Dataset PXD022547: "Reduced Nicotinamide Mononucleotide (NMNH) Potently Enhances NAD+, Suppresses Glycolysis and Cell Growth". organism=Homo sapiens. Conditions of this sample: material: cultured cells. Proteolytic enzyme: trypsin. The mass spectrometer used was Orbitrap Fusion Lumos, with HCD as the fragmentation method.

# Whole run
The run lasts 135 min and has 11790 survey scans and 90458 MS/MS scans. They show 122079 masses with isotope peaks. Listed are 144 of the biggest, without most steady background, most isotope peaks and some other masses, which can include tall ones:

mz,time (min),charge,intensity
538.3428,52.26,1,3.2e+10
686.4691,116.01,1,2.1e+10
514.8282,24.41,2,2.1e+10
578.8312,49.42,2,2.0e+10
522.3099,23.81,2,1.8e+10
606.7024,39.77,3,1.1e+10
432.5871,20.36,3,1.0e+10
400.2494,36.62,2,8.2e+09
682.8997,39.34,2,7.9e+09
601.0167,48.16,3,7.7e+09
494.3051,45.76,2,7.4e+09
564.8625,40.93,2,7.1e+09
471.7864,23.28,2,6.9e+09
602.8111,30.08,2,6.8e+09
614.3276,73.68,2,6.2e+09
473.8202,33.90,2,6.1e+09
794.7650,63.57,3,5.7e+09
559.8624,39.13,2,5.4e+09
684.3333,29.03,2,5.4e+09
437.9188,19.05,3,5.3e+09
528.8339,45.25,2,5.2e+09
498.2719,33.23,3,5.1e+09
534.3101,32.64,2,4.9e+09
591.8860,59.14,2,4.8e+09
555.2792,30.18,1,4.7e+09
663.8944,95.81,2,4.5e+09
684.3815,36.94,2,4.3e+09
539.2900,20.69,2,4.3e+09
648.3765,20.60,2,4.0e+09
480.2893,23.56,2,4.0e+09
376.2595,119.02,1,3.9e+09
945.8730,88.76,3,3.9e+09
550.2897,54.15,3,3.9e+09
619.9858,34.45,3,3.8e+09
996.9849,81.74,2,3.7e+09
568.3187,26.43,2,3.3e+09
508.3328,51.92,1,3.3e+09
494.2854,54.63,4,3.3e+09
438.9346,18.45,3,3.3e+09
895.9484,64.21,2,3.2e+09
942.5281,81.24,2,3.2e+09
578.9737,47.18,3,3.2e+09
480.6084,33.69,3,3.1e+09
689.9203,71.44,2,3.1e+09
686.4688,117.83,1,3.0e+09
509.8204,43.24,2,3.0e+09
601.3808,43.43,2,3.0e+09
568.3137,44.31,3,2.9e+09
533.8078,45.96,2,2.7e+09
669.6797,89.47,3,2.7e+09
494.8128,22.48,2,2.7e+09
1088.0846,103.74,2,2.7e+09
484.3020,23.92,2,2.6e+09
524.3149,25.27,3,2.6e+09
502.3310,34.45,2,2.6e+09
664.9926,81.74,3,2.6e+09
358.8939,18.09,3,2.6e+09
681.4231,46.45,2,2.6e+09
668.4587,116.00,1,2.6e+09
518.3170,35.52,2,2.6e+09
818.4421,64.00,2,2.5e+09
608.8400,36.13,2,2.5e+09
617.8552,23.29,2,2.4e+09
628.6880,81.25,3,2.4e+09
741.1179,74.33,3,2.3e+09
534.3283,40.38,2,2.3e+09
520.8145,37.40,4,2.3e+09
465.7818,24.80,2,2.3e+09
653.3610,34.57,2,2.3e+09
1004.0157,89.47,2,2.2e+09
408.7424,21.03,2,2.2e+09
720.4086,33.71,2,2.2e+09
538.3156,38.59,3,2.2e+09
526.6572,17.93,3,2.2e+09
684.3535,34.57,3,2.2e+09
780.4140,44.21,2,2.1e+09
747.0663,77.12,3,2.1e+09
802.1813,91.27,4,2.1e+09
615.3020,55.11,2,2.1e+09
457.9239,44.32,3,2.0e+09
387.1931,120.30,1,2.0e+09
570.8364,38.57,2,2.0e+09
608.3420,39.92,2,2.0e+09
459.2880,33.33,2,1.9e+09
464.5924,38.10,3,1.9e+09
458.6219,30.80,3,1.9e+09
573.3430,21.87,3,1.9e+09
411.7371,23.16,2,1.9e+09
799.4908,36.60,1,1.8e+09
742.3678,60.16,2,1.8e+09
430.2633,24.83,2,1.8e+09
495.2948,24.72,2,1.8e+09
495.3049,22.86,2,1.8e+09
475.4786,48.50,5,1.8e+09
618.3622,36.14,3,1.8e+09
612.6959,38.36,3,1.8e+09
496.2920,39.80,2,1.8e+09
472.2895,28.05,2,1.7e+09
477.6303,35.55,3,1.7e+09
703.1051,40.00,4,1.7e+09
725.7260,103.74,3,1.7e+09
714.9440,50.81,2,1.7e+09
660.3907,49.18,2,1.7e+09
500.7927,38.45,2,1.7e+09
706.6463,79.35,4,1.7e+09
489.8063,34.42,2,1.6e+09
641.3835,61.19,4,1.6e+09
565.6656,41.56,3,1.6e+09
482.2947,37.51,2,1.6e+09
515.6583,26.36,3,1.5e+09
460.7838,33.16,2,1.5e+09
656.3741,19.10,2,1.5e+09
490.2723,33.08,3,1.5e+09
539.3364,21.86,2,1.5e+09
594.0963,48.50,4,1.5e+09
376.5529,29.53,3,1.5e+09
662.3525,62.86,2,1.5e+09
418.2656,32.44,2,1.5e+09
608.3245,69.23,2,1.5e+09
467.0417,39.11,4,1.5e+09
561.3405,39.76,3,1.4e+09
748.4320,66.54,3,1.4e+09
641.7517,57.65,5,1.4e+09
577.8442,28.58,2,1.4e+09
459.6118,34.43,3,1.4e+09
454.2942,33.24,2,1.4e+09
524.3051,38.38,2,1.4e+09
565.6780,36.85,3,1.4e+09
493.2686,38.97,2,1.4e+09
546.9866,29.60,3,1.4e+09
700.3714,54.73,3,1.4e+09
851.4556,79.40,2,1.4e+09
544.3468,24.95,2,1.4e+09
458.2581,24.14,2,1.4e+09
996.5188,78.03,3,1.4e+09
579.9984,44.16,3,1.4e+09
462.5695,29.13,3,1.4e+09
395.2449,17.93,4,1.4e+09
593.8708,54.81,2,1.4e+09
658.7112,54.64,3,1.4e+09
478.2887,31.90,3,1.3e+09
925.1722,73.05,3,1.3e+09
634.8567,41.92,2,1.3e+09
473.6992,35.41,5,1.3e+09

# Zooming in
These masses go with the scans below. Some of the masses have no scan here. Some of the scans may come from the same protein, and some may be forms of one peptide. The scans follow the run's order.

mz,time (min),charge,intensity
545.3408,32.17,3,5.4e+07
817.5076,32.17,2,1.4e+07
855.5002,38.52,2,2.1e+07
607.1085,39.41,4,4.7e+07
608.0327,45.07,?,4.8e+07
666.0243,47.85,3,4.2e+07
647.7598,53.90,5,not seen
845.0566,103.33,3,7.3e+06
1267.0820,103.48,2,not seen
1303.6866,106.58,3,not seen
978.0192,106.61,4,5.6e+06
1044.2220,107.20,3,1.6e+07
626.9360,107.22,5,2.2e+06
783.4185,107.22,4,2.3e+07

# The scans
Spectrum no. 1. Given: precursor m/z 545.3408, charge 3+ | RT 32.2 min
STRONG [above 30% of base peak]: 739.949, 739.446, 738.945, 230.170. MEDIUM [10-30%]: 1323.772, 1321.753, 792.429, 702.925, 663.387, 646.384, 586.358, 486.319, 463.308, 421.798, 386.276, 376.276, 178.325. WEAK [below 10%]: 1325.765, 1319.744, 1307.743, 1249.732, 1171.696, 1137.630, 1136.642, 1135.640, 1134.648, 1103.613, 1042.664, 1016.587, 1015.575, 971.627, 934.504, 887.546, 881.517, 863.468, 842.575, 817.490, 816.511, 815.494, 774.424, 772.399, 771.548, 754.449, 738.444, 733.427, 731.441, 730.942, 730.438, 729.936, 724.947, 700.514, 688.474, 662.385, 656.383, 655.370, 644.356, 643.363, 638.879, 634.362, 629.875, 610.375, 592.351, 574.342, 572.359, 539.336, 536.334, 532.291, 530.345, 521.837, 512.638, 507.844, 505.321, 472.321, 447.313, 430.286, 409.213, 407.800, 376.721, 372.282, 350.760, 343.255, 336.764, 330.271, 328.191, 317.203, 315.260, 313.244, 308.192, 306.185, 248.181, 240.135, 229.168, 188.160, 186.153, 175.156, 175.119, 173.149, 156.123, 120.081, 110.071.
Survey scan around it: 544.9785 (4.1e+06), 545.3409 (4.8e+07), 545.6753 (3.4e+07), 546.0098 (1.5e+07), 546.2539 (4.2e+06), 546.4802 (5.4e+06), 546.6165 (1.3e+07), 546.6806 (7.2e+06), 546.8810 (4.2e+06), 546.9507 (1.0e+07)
Assigned peaks: 230.170 = whole tag, 486.319 = b5++, 463.308 = y2, 663.387 = y4, 421.798 = b4++, 586.358 = b7++, 376.276 = y1, 646.384 = y8++, 386.276 = b3++, 792.429 = y5, 521.837 = b6++, 934.504 = y7, 863.468 = y6, 350.760 = b2++, 592.351 = y3, 539.336 = parent-H2O+++, 343.255 = b1, 971.627 = b5, 629.875 = b8++, 315.260 = a1, 774.424 = y5-H2O, 574.342 = y3-H2O, 1042.664 = b6, 771.548 = b3, 700.514 = b2
Best match: (tmt)-LK(tmt)AAEAESK(tmt)
Certainty: very high
Alternative assignments: none found
Protein: Metastasis-associated protein MTA1 (MTA1, Q13330) (or a close relative)

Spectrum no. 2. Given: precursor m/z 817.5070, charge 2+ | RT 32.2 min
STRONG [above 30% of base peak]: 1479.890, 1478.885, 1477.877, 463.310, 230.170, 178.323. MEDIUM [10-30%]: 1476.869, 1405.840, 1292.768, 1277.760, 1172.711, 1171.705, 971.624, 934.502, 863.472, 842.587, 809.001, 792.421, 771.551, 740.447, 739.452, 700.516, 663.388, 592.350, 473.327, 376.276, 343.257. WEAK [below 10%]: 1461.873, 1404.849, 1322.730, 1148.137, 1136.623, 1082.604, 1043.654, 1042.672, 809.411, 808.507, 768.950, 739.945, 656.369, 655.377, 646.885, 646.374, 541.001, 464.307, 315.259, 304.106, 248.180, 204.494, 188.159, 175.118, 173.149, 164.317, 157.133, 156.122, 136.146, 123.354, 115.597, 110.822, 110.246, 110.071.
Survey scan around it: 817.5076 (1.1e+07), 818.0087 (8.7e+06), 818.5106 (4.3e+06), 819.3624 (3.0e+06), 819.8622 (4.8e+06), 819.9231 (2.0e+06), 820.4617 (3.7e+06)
Same neutral mass as scan 1, in a different charge state and at about the same time. Shared peaks include scan 1's y1, y2, y3, y4, y5, y6, y7 and y8++.
Assigned peaks: 230.170 = whole tag, 463.310 = y2, 700.516 = b2, 809.001 = parent-NH3++, 971.624 = b5, 376.276 = y1, 771.551 = b3, 863.472 = y6, 934.502 = y7, 663.388 = y4, 842.587 = b4, 1171.705 = b7, 343.257 = b1, 592.350 = y3, 792.421 = y5, 315.259 = a1, 646.374 = y8++, 1042.672 = b6, 808.507 = parent-H2O++
Best match: (tmt)-LK(tmt)AAEAESK(tmt)
Certainty: very high
Alternative assignments: none found
Protein: Metastasis-associated protein MTA1 (MTA1, Q13330) (or a close relative)

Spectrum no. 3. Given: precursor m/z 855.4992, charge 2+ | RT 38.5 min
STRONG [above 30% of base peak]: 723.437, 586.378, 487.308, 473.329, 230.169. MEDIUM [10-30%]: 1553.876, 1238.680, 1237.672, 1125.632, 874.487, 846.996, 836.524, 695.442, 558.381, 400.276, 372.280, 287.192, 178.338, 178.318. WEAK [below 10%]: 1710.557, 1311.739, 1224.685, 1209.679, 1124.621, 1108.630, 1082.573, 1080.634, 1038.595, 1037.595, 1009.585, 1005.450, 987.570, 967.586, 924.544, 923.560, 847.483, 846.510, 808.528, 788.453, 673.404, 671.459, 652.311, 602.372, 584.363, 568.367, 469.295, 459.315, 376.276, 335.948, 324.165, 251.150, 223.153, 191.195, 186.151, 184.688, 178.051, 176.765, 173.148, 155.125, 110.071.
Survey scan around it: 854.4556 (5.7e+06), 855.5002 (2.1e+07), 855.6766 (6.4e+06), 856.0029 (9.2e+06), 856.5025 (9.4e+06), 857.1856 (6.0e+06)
Assigned peaks: 473.329 = y2, 723.437 = b5, 230.169 = whole tag, 586.378 = b4, 487.308 = b3, 874.487 = y6, 695.442 = a5, 558.381 = a4, 836.524 = b6, 287.192 = b1, 400.276 = b2, 846.996 = parent-NH3++, 372.280 = a2, 1237.672 = b10, 987.570 = y7, 602.372 = y3, 1124.621 = y8, 1038.595 = b8 isotope, 1037.595 = b8, 673.404 = y4, 1108.630 = b9, 376.276 = y1, 110.071 = imm(H), 568.367 = b4-H2O, 584.363 = y3-H2O, 459.315 = a3, 923.560 = b7, 251.150 = int(HI), 1209.679 = a10, 1080.634 = a9, 469.295 = b3-H2O, 808.528 = a6, 324.165 = int(SVH)
Best match: (tmt)-GISVHISNAEPK(tmt)
Certainty: very high
Alternative assignments: none found
Protein: TAR DNA-binding protein 43 (TARDBP, Q13148)

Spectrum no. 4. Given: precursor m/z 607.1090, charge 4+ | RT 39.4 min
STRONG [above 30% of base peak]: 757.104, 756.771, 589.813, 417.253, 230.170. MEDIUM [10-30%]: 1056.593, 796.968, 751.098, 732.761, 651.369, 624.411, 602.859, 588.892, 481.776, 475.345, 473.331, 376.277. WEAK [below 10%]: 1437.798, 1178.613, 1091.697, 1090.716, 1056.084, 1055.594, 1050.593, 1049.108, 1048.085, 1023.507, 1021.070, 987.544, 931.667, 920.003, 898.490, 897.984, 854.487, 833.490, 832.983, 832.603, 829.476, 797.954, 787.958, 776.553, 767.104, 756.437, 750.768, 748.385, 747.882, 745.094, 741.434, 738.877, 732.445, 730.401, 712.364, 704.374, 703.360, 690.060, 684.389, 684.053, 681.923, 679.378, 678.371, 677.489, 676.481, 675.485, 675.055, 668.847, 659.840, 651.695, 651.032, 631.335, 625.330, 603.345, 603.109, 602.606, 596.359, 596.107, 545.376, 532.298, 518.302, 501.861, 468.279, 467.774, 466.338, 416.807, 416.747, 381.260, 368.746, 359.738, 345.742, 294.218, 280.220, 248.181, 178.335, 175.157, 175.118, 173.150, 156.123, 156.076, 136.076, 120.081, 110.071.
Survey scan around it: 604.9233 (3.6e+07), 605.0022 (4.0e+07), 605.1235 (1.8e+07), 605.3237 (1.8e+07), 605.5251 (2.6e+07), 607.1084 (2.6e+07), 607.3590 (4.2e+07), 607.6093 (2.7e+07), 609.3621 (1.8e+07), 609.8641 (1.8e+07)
Assigned peaks: 417.253 = b3++, 589.813 = b6++, 230.170 = whole tag, 376.277 = y1, 624.411 = y8++, 475.345 = y2, 796.968 = y11++, 602.859 = parent-NH3++++, 651.369 = b12+++ isotope, 481.776 = b4++, 588.892 = y7++, 625.330 = b7++, 748.385 = b10++ isotope, 668.847 = b8++, 747.882 = b10++, 738.877 = b10-H2O++, 732.445 = y10++, 603.109 = parent-NH3++++ isotope, 703.360 = b9-H2O++, 602.606 = parent-H2O++++, 545.376 = y6++, 712.364 = b9++, 832.603 = y3, 651.032 = b12+++, 681.923 = y9++, 532.298 = b5++, 920.003 = y13++, 684.389 = b13+++ isotope, 294.218 = b1++, 466.338 = y4++, 833.490 = b3, 416.807 = y3++, 659.840 = b8-H2O++, 1178.613 = b6, 854.487 = y12++, 359.738 = b2++, 501.861 = y5++, 787.958 = y11-H2O++, 684.053 = b13+++, 931.667 = y4
Best match: (tmt)-K(tmt)MDETDASSAVK(tmt)VK(tmt)
Certainty: very high
Alternative assignments: none found
Protein: TAR DNA-binding protein 43 (TARDBP, Q13148)

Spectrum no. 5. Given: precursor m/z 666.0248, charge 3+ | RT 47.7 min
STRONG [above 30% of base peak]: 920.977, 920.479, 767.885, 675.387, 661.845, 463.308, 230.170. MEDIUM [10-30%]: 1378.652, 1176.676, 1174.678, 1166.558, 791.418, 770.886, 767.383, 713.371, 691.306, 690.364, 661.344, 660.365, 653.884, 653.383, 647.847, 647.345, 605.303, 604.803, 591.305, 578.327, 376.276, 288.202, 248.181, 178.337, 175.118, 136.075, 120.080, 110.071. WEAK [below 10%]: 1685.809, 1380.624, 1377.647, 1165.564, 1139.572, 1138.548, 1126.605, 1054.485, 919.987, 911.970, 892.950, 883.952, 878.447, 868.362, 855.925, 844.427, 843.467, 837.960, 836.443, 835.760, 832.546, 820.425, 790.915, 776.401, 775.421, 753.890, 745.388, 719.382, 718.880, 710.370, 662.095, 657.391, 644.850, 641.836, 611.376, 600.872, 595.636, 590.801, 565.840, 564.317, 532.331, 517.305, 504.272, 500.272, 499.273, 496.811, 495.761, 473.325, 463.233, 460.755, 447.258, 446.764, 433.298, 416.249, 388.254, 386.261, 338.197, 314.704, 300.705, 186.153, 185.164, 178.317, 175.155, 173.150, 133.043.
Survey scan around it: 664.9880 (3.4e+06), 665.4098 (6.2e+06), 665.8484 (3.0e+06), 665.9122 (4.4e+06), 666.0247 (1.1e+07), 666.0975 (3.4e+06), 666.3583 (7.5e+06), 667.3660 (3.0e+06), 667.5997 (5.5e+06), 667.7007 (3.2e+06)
Assigned peaks: 230.170 = whole tag, 463.308 = y2, 767.885 = b8++ isotope, 675.387 = y4, 661.845 = b6++ isotope, 767.383 = b8++, 691.306 = b3, 605.303 = b5++ isotope, 661.344 = b6++, 376.276 = y1, 604.803 = b5++, 653.884 = y7++ isotope, 653.383 = y7++, 791.418 = y9++ isotope, 790.915 = y9++, 416.249 = b1, 388.254 = a1, 338.197 = y4++, 133.043 = imm(C(cam))
Best match: (tmt)-WC(cam)DC(cam)K(tmt)LPN(deam)SK(tmt)
Certainty: very high
Alternative assignments: none found
Protein: TAR DNA-binding protein 43 (TARDBP, Q13148)

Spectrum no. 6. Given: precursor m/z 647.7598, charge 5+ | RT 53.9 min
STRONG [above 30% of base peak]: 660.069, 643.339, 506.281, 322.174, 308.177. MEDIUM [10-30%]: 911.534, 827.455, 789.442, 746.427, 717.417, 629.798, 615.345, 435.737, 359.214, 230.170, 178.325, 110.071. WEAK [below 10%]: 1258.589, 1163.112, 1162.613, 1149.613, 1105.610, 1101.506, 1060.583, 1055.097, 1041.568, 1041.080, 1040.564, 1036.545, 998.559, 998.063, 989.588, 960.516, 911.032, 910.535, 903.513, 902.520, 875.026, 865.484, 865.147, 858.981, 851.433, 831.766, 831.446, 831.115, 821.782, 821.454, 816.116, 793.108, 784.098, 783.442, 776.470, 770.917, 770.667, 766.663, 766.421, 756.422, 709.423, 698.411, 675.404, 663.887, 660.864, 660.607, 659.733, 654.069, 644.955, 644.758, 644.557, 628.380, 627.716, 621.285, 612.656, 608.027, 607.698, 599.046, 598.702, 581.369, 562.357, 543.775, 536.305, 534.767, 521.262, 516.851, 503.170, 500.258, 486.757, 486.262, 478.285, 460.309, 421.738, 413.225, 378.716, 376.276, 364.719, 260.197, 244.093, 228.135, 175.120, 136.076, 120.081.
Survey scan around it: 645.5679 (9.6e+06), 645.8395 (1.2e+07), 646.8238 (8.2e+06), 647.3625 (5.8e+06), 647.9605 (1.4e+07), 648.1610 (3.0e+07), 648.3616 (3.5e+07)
Assigned peaks: none
Best match: unassigned

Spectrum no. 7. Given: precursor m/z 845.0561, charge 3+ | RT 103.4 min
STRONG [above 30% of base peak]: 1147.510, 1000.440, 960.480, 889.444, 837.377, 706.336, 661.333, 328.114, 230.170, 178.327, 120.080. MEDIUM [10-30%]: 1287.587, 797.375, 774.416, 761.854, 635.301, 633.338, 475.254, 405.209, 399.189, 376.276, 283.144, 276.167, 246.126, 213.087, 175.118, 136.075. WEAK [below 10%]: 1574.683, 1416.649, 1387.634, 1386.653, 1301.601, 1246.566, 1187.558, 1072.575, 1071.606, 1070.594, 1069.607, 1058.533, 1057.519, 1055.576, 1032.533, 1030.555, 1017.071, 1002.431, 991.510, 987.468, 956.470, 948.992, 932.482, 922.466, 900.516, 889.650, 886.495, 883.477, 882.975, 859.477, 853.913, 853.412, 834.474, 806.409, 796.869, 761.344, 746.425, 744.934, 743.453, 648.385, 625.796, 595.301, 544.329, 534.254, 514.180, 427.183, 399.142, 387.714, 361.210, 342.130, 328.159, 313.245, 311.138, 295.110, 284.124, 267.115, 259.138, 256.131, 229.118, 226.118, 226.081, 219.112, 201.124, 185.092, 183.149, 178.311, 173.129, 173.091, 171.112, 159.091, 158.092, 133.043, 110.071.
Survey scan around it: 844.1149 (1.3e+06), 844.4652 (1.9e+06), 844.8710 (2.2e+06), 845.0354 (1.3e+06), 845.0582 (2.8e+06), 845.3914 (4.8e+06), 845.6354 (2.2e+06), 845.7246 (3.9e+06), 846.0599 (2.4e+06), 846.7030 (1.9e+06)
Assigned peaks: 889.444 = b5, 328.114 = int(PDD), 960.480 = b6, 661.333 = b3, 837.377 = y7, 1000.440 = y8, 120.080 = imm(F), 1147.510 = y9, 706.336 = y6, 230.170 = whole tag, 1287.587 = b9, 774.416 = b4, 136.075 = imm(Y), 276.167 = y2, 175.118 = y1, 475.254 = b2, 635.301 = y5, 633.338 = a3, 213.087 = int(PD), 283.144 = int(FY-CO), 405.209 = y3, 361.210 = b1, 427.183 = int(PDDV), 159.091 = imm(W), 1386.653 = b10, 932.482 = a6, 229.118 = int(ID), 534.254 = y4, 746.425 = a4, 311.138 = int(FY), 158.092 = y1-NH3, 267.115 = int(YM-CO), 185.092 = int(PD-CO), 284.124 = int(DAP), 201.124 = int(ID-CO), 295.110 = int(YM), 1246.566 = y10, 259.138 = y2-NH3, 173.091 = int(AT)
Best match: (tmt)-MNWIDAPDDVFYMATEETR
Certainty: very high
Alternative assignments: none found
Protein: Metastasis-associated protein MTA1 (MTA1, Q13330)

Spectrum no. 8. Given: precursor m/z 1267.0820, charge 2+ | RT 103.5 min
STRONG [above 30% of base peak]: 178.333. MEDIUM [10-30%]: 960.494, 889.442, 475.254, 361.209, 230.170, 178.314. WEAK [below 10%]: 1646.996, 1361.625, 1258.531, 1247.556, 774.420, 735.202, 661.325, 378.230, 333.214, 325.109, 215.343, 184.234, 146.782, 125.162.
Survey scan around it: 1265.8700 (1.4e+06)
The same neutral mass as scan 7, in a different charge state and at about the same time. Shared peaks include that scan's b1, b2, b3, b4, b5 and b6.
Assigned peaks: 889.442 = b5, 230.170 = whole tag, 475.254 = b2, 960.494 = b6, 361.209 = b1, 774.420 = b4, 1361.625 = y11, 661.325 = b3, 333.214 = a1
Best match: (tmt)-MNWIDAPDDVFYMATEETR
Certainty: high
Alternative assignments: none found
Protein: Metastasis-associated protein MTA1 (MTA1, Q13330)

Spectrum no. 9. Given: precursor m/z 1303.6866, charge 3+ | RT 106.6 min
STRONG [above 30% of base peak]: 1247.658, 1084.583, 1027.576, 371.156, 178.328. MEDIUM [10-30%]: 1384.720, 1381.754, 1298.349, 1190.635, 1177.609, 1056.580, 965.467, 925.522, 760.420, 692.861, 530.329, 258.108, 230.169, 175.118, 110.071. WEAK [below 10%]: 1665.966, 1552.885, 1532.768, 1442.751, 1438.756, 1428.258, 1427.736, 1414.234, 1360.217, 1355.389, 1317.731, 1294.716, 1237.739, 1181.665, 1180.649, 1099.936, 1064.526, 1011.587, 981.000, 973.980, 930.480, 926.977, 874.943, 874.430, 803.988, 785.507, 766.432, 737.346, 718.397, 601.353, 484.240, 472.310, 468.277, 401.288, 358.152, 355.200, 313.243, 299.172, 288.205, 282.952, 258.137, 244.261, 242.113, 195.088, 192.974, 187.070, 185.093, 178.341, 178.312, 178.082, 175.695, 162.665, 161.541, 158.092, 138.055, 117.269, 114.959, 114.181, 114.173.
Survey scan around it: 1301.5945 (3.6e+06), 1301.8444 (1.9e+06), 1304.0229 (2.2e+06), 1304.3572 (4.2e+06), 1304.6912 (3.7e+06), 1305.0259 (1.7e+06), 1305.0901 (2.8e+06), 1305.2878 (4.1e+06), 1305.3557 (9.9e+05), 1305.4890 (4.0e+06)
Assigned peaks: 1027.576 = y9, 1084.583 = b9, 1247.658 = y11, 371.156 = b4, 230.169 = whole tag, 1384.720 = y12, 258.108 = int(AGE), 925.522 = b17++, 1190.635 = y10, 175.118 = y1, 692.861 = y12++, 530.329 = y4, 760.420 = y6, 1056.580 = a9, 110.071 = imm(H), 1381.754 = b12, 965.467 = y17-NH3++, 401.288 = y3, 242.113 = b3, 1294.716 = b11, 973.980 = y17++, 195.088 = int(HG), 874.430 = y15++, 187.070 = int(GE), 358.152 = int(HGY), 472.310 = int(GGK(tmt)), 484.240 = b5, 299.172 = int(LNA), 1180.649 = b22-H2O++, 601.353 = int(EGGK(tmt)), 158.092 = y1-NH3, 1360.217 = b25++, 185.093 = b2, 1438.756 = b13, 288.205 = y2
Best match: (ac)-AAGELEGGK(tmt)PLSGLLNALAQDTFHGYPGITEELLR
Certainty: very high
Alternative assignments: none found
Protein: COMM domain-containing protein 1 (COMMD1, Q8N668)

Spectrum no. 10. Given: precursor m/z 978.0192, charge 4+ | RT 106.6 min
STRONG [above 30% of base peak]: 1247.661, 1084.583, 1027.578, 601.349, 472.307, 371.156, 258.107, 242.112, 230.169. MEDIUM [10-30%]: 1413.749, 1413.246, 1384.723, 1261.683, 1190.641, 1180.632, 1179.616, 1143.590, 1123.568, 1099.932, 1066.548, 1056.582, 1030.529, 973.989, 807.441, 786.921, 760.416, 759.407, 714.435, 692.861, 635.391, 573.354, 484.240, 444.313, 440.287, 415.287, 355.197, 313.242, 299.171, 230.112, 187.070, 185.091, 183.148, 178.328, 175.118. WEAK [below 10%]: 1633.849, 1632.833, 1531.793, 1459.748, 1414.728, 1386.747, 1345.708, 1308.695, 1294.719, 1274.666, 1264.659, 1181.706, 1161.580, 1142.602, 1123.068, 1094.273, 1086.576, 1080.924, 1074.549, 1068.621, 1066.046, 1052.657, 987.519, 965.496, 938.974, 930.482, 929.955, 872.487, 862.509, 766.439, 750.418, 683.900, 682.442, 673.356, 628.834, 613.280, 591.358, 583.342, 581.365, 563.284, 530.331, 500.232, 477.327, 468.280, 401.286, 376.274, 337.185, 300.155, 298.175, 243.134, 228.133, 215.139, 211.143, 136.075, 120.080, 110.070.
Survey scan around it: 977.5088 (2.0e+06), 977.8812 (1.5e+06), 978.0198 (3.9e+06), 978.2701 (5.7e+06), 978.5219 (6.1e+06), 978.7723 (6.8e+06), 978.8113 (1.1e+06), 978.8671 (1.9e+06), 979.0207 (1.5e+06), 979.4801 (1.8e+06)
The same neutral mass as scan 9, in a different charge state and at about the same time. Shared peaks include scan 9's y4, y6, y9, y10, y11, y12, y12++ and y17++.
Assigned peaks: 1027.578 = y9, 371.156 = b4, 472.307 = int(GGK(tmt)), 258.107 = int(AGE), 230.169 = whole tag, 1247.661 = y11, 242.112 = b3, 601.349 = int(EGGK(tmt)), 1084.583 = b9, 187.070 = int(GE), 1413.749 = y26++ isotope, 1384.723 = y12, 185.091 = b2, 484.240 = b5, 1123.568 = y20++ isotope, 1190.641 = y10, 760.416 = y6, 183.148 = int(PL-CO), 1066.548 = y19++ isotope, 299.171 = int(LNA), 1056.582 = a9, 1413.246 = y26++, 973.989 = y17++, 1180.632 = b22-H2O++, 175.118 = y1, 355.197 = int(PLSG), 1179.616 = y21++, 415.287 = int(GK(tmt)), 1030.529 = y18++, 692.861 = y12++, 1066.046 = y19++, 530.331 = y4, 300.155 = int(GEL), 468.280 = int(PLSGL), 298.175 = int(PLS), 1123.068 = y20++, 211.143 = int(PL), 1142.602 = y30+++, 1531.793 = y13, 110.070 = imm(H), 613.280 = b6, 228.133 = int(LN), 1633.849 = y14 isotope, 243.134 = int(EL), 120.080 = imm(F), 401.286 = y3, 1294.719 = b11, 581.365 = int(PLSGLL), 1264.659 = y23++, 136.075 = imm(Y), 215.139 = int(IT), 1632.833 = y14, 929.955 = y16-NH3++
Best match: (ac)-AAGELEGGK(tmt)PLSGLLNALAQDTFHGYPGITEELLR
Certainty: very high
Alternative assignments: none found
Protein: COMM domain-containing protein 1 (COMMD1, Q8N668)

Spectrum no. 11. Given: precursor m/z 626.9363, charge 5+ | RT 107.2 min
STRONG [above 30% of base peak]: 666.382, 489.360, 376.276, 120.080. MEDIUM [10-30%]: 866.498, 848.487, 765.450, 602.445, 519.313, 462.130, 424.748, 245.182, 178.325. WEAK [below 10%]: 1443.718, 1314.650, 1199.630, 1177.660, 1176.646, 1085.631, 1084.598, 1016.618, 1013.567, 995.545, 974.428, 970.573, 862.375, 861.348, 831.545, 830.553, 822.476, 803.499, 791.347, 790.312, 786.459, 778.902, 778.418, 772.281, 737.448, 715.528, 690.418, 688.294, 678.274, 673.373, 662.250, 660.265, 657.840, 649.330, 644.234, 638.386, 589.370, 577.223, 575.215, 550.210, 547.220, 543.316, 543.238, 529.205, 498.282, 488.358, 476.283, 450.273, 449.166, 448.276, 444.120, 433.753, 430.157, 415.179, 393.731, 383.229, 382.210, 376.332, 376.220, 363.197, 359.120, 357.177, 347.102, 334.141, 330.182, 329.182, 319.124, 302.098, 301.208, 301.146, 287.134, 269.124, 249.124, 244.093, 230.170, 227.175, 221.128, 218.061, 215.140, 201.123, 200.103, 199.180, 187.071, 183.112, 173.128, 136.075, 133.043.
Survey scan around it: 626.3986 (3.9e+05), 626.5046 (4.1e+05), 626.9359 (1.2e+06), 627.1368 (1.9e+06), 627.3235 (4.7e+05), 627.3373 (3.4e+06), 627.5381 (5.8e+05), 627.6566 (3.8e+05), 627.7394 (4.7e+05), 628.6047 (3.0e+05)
Assigned peaks: 489.360 = y2, 376.276 = y1, 666.382 = b4, 120.080 = imm(F), 519.313 = b3, 765.450 = b5, 602.445 = y3, 866.498 = b6, 462.130 = int(C(cam)GED), 848.487 = b6-H2O, 245.182 = y2++, 230.170 = whole tag, 448.276 = b2, 201.123 = int(VT), 347.102 = int(C(cam)GE), 302.098 = int(ADD), 638.386 = a4, 221.128 = int(TF-CO), 715.528 = y4, 199.180 = int(LI-CO), 359.120 = int(DDQ), 830.553 = y5, 1016.618 = y7, 430.157 = int(ADDQ), 133.043 = imm(C(cam)), 1084.598 = b8, 244.093 = int(DQ), 269.124 = int(AQS-H2O), 1013.567 = b7, 1314.650 = b10, 200.103 = int(AQ), 449.166 = int(FADD), 183.112 = int(VT-H2O), 301.208 = b1, 173.128 = int(VT-CO), 249.124 = int(TF), 329.182 = int(QSL), 334.141 = int(FAD), 187.071 = int(AD), 287.134 = int(AQS), 227.175 = int(LI), 357.177 = int(DQI), 218.061 = int(C(cam)G), 1199.630 = b9, 1176.646 = y8
Best match: (tmt)-AFAFVTFADDQIAQSLC(cam)GEDLIIK(tmt)
Certainty: very high
Alternative assignments: none found
Protein: TAR DNA-binding protein 43 (TARDBP, Q13148)

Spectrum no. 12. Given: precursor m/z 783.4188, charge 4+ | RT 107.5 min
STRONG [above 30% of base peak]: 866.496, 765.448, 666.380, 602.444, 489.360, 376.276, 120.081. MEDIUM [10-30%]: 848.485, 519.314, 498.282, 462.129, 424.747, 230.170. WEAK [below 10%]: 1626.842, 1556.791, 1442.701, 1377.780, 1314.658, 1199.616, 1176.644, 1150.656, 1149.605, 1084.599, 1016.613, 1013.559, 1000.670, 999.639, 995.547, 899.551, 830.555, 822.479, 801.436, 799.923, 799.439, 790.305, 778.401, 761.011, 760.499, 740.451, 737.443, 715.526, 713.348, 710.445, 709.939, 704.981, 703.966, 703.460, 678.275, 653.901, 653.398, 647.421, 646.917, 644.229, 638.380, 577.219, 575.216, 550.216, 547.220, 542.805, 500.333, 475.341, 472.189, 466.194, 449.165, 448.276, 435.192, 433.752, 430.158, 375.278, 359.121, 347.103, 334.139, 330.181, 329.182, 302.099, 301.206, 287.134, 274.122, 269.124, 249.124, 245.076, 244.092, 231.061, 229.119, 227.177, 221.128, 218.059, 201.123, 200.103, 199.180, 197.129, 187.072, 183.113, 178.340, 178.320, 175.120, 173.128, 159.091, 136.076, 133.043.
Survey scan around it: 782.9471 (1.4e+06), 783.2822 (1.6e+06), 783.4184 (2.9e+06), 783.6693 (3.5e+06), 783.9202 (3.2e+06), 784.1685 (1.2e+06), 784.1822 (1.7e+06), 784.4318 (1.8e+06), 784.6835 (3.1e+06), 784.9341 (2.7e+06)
The same neutral mass as scan 11, in a different charge state and at about the same time. Shared peaks include that scan's b10, y1, y2, y3, y4, y5, y7 and y8.
Assigned peaks: 489.360 = y2, 376.276 = y1, 765.448 = b5, 666.380 = b4, 602.444 = y3, 866.496 = b6, 120.081 = imm(F), 848.485 = b6-H2O, 519.314 = b3, 462.129 = int(C(cam)GED), 230.170 = whole tag, 1013.559 = b7, 1016.613 = y7, 830.555 = y5, 1084.599 = b8, 1442.701 = b11, 1199.616 = b9, 715.526 = y4, 1314.658 = b10, 347.103 = int(C(cam)GE), 1176.644 = y8, 995.547 = b7-H2O, 244.092 = int(DQ), 359.121 = int(DDQ), 269.124 = int(AQS-H2O), 302.099 = int(ADD), 448.276 = b2, 430.158 = int(ADDQ), 449.165 = int(FADD), 221.128 = int(TF-CO), 334.139 = int(FAD), 199.180 = int(LI-CO), 249.124 = int(TF), 201.123 = int(VT), 133.043 = imm(C(cam)), 200.103 = int(AQ), 187.072 = int(AD), 173.128 = int(VT-CO), 245.076 = int(ED), 218.059 = int(C(cam)G), 301.206 = b1, 274.122 = int(LC(cam)), 183.113 = int(VT-H2O), 229.119 = int(DL), 287.134 = int(AQS), 231.061 = int(DD), 227.177 = int(LI), 329.182 = int(QSL), 1626.842 = b13
Best match: (tmt)-AFAFVTFADDQIAQSLC(cam)GEDLIIK(tmt)
Certainty: very high
Alternative assignments: none found
Protein: TAR DNA-binding protein 43 (TARDBP, Q13148)

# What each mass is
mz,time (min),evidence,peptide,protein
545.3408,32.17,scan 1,(tmt)-LK(tmt)AAEAESK(tmt),MTA1 (or a close relative)
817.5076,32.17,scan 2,(tmt)-LK(tmt)AAEAESK(tmt),MTA1 (or a close relative)
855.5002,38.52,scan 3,(tmt)-GISVHISNAEPK(tmt),TARDBP
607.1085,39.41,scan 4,(tmt)-K(tmt)MDETDASSAVK(tmt)VK(tmt),TARDBP
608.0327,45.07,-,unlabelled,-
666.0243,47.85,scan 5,(tmt)-WC(cam)DC(cam)K(tmt)LPN(deam)SK(tmt),TARDBP
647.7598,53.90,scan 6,unlabelled,-
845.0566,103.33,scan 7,(tmt)-MNWIDAPDDVFYMATEETR,MTA1
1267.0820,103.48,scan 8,(tmt)-MNWIDAPDDVFYMATEETR,MTA1
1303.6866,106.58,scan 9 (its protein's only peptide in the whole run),(ac)-AAGELEGGK(tmt)PLSGLLNALAQDTFHGYPGITEELLR,COMMD1 (rests on one peptide)
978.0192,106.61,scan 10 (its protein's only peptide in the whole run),(ac)-AAGELEGGK(tmt)PLSGLLNALAQDTFHGYPGITEELLR,COMMD1 (rests on one peptide)
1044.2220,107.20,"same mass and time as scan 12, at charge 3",(tmt)-AFAFVTFADDQIAQSLC(cam)GEDLIIK(tmt),TARDBP
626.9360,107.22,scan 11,(tmt)-AFAFVTFADDQIAQSLC(cam)GEDLIIK(tmt),TARDBP
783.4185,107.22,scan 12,(tmt)-AFAFVTFADDQIAQSLC(cam)GEDLIIK(tmt),TARDBP

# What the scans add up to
- Scans 1, 2, 7 and 8: 2 peptides of Metastasis-associated protein MTA1 (MTA1, Q13330). These scans cover residues 342-350 and 648-666 of its 715 residues. 1 of the peptides could also come from a close relative.
- Scans 3, 4, 5, 11 and 12: 4 peptides of TAR DNA-binding protein 43 (TARDBP, Q13148). These scans cover residues 84-97, 172-181 and 228-263 of its 414 residues.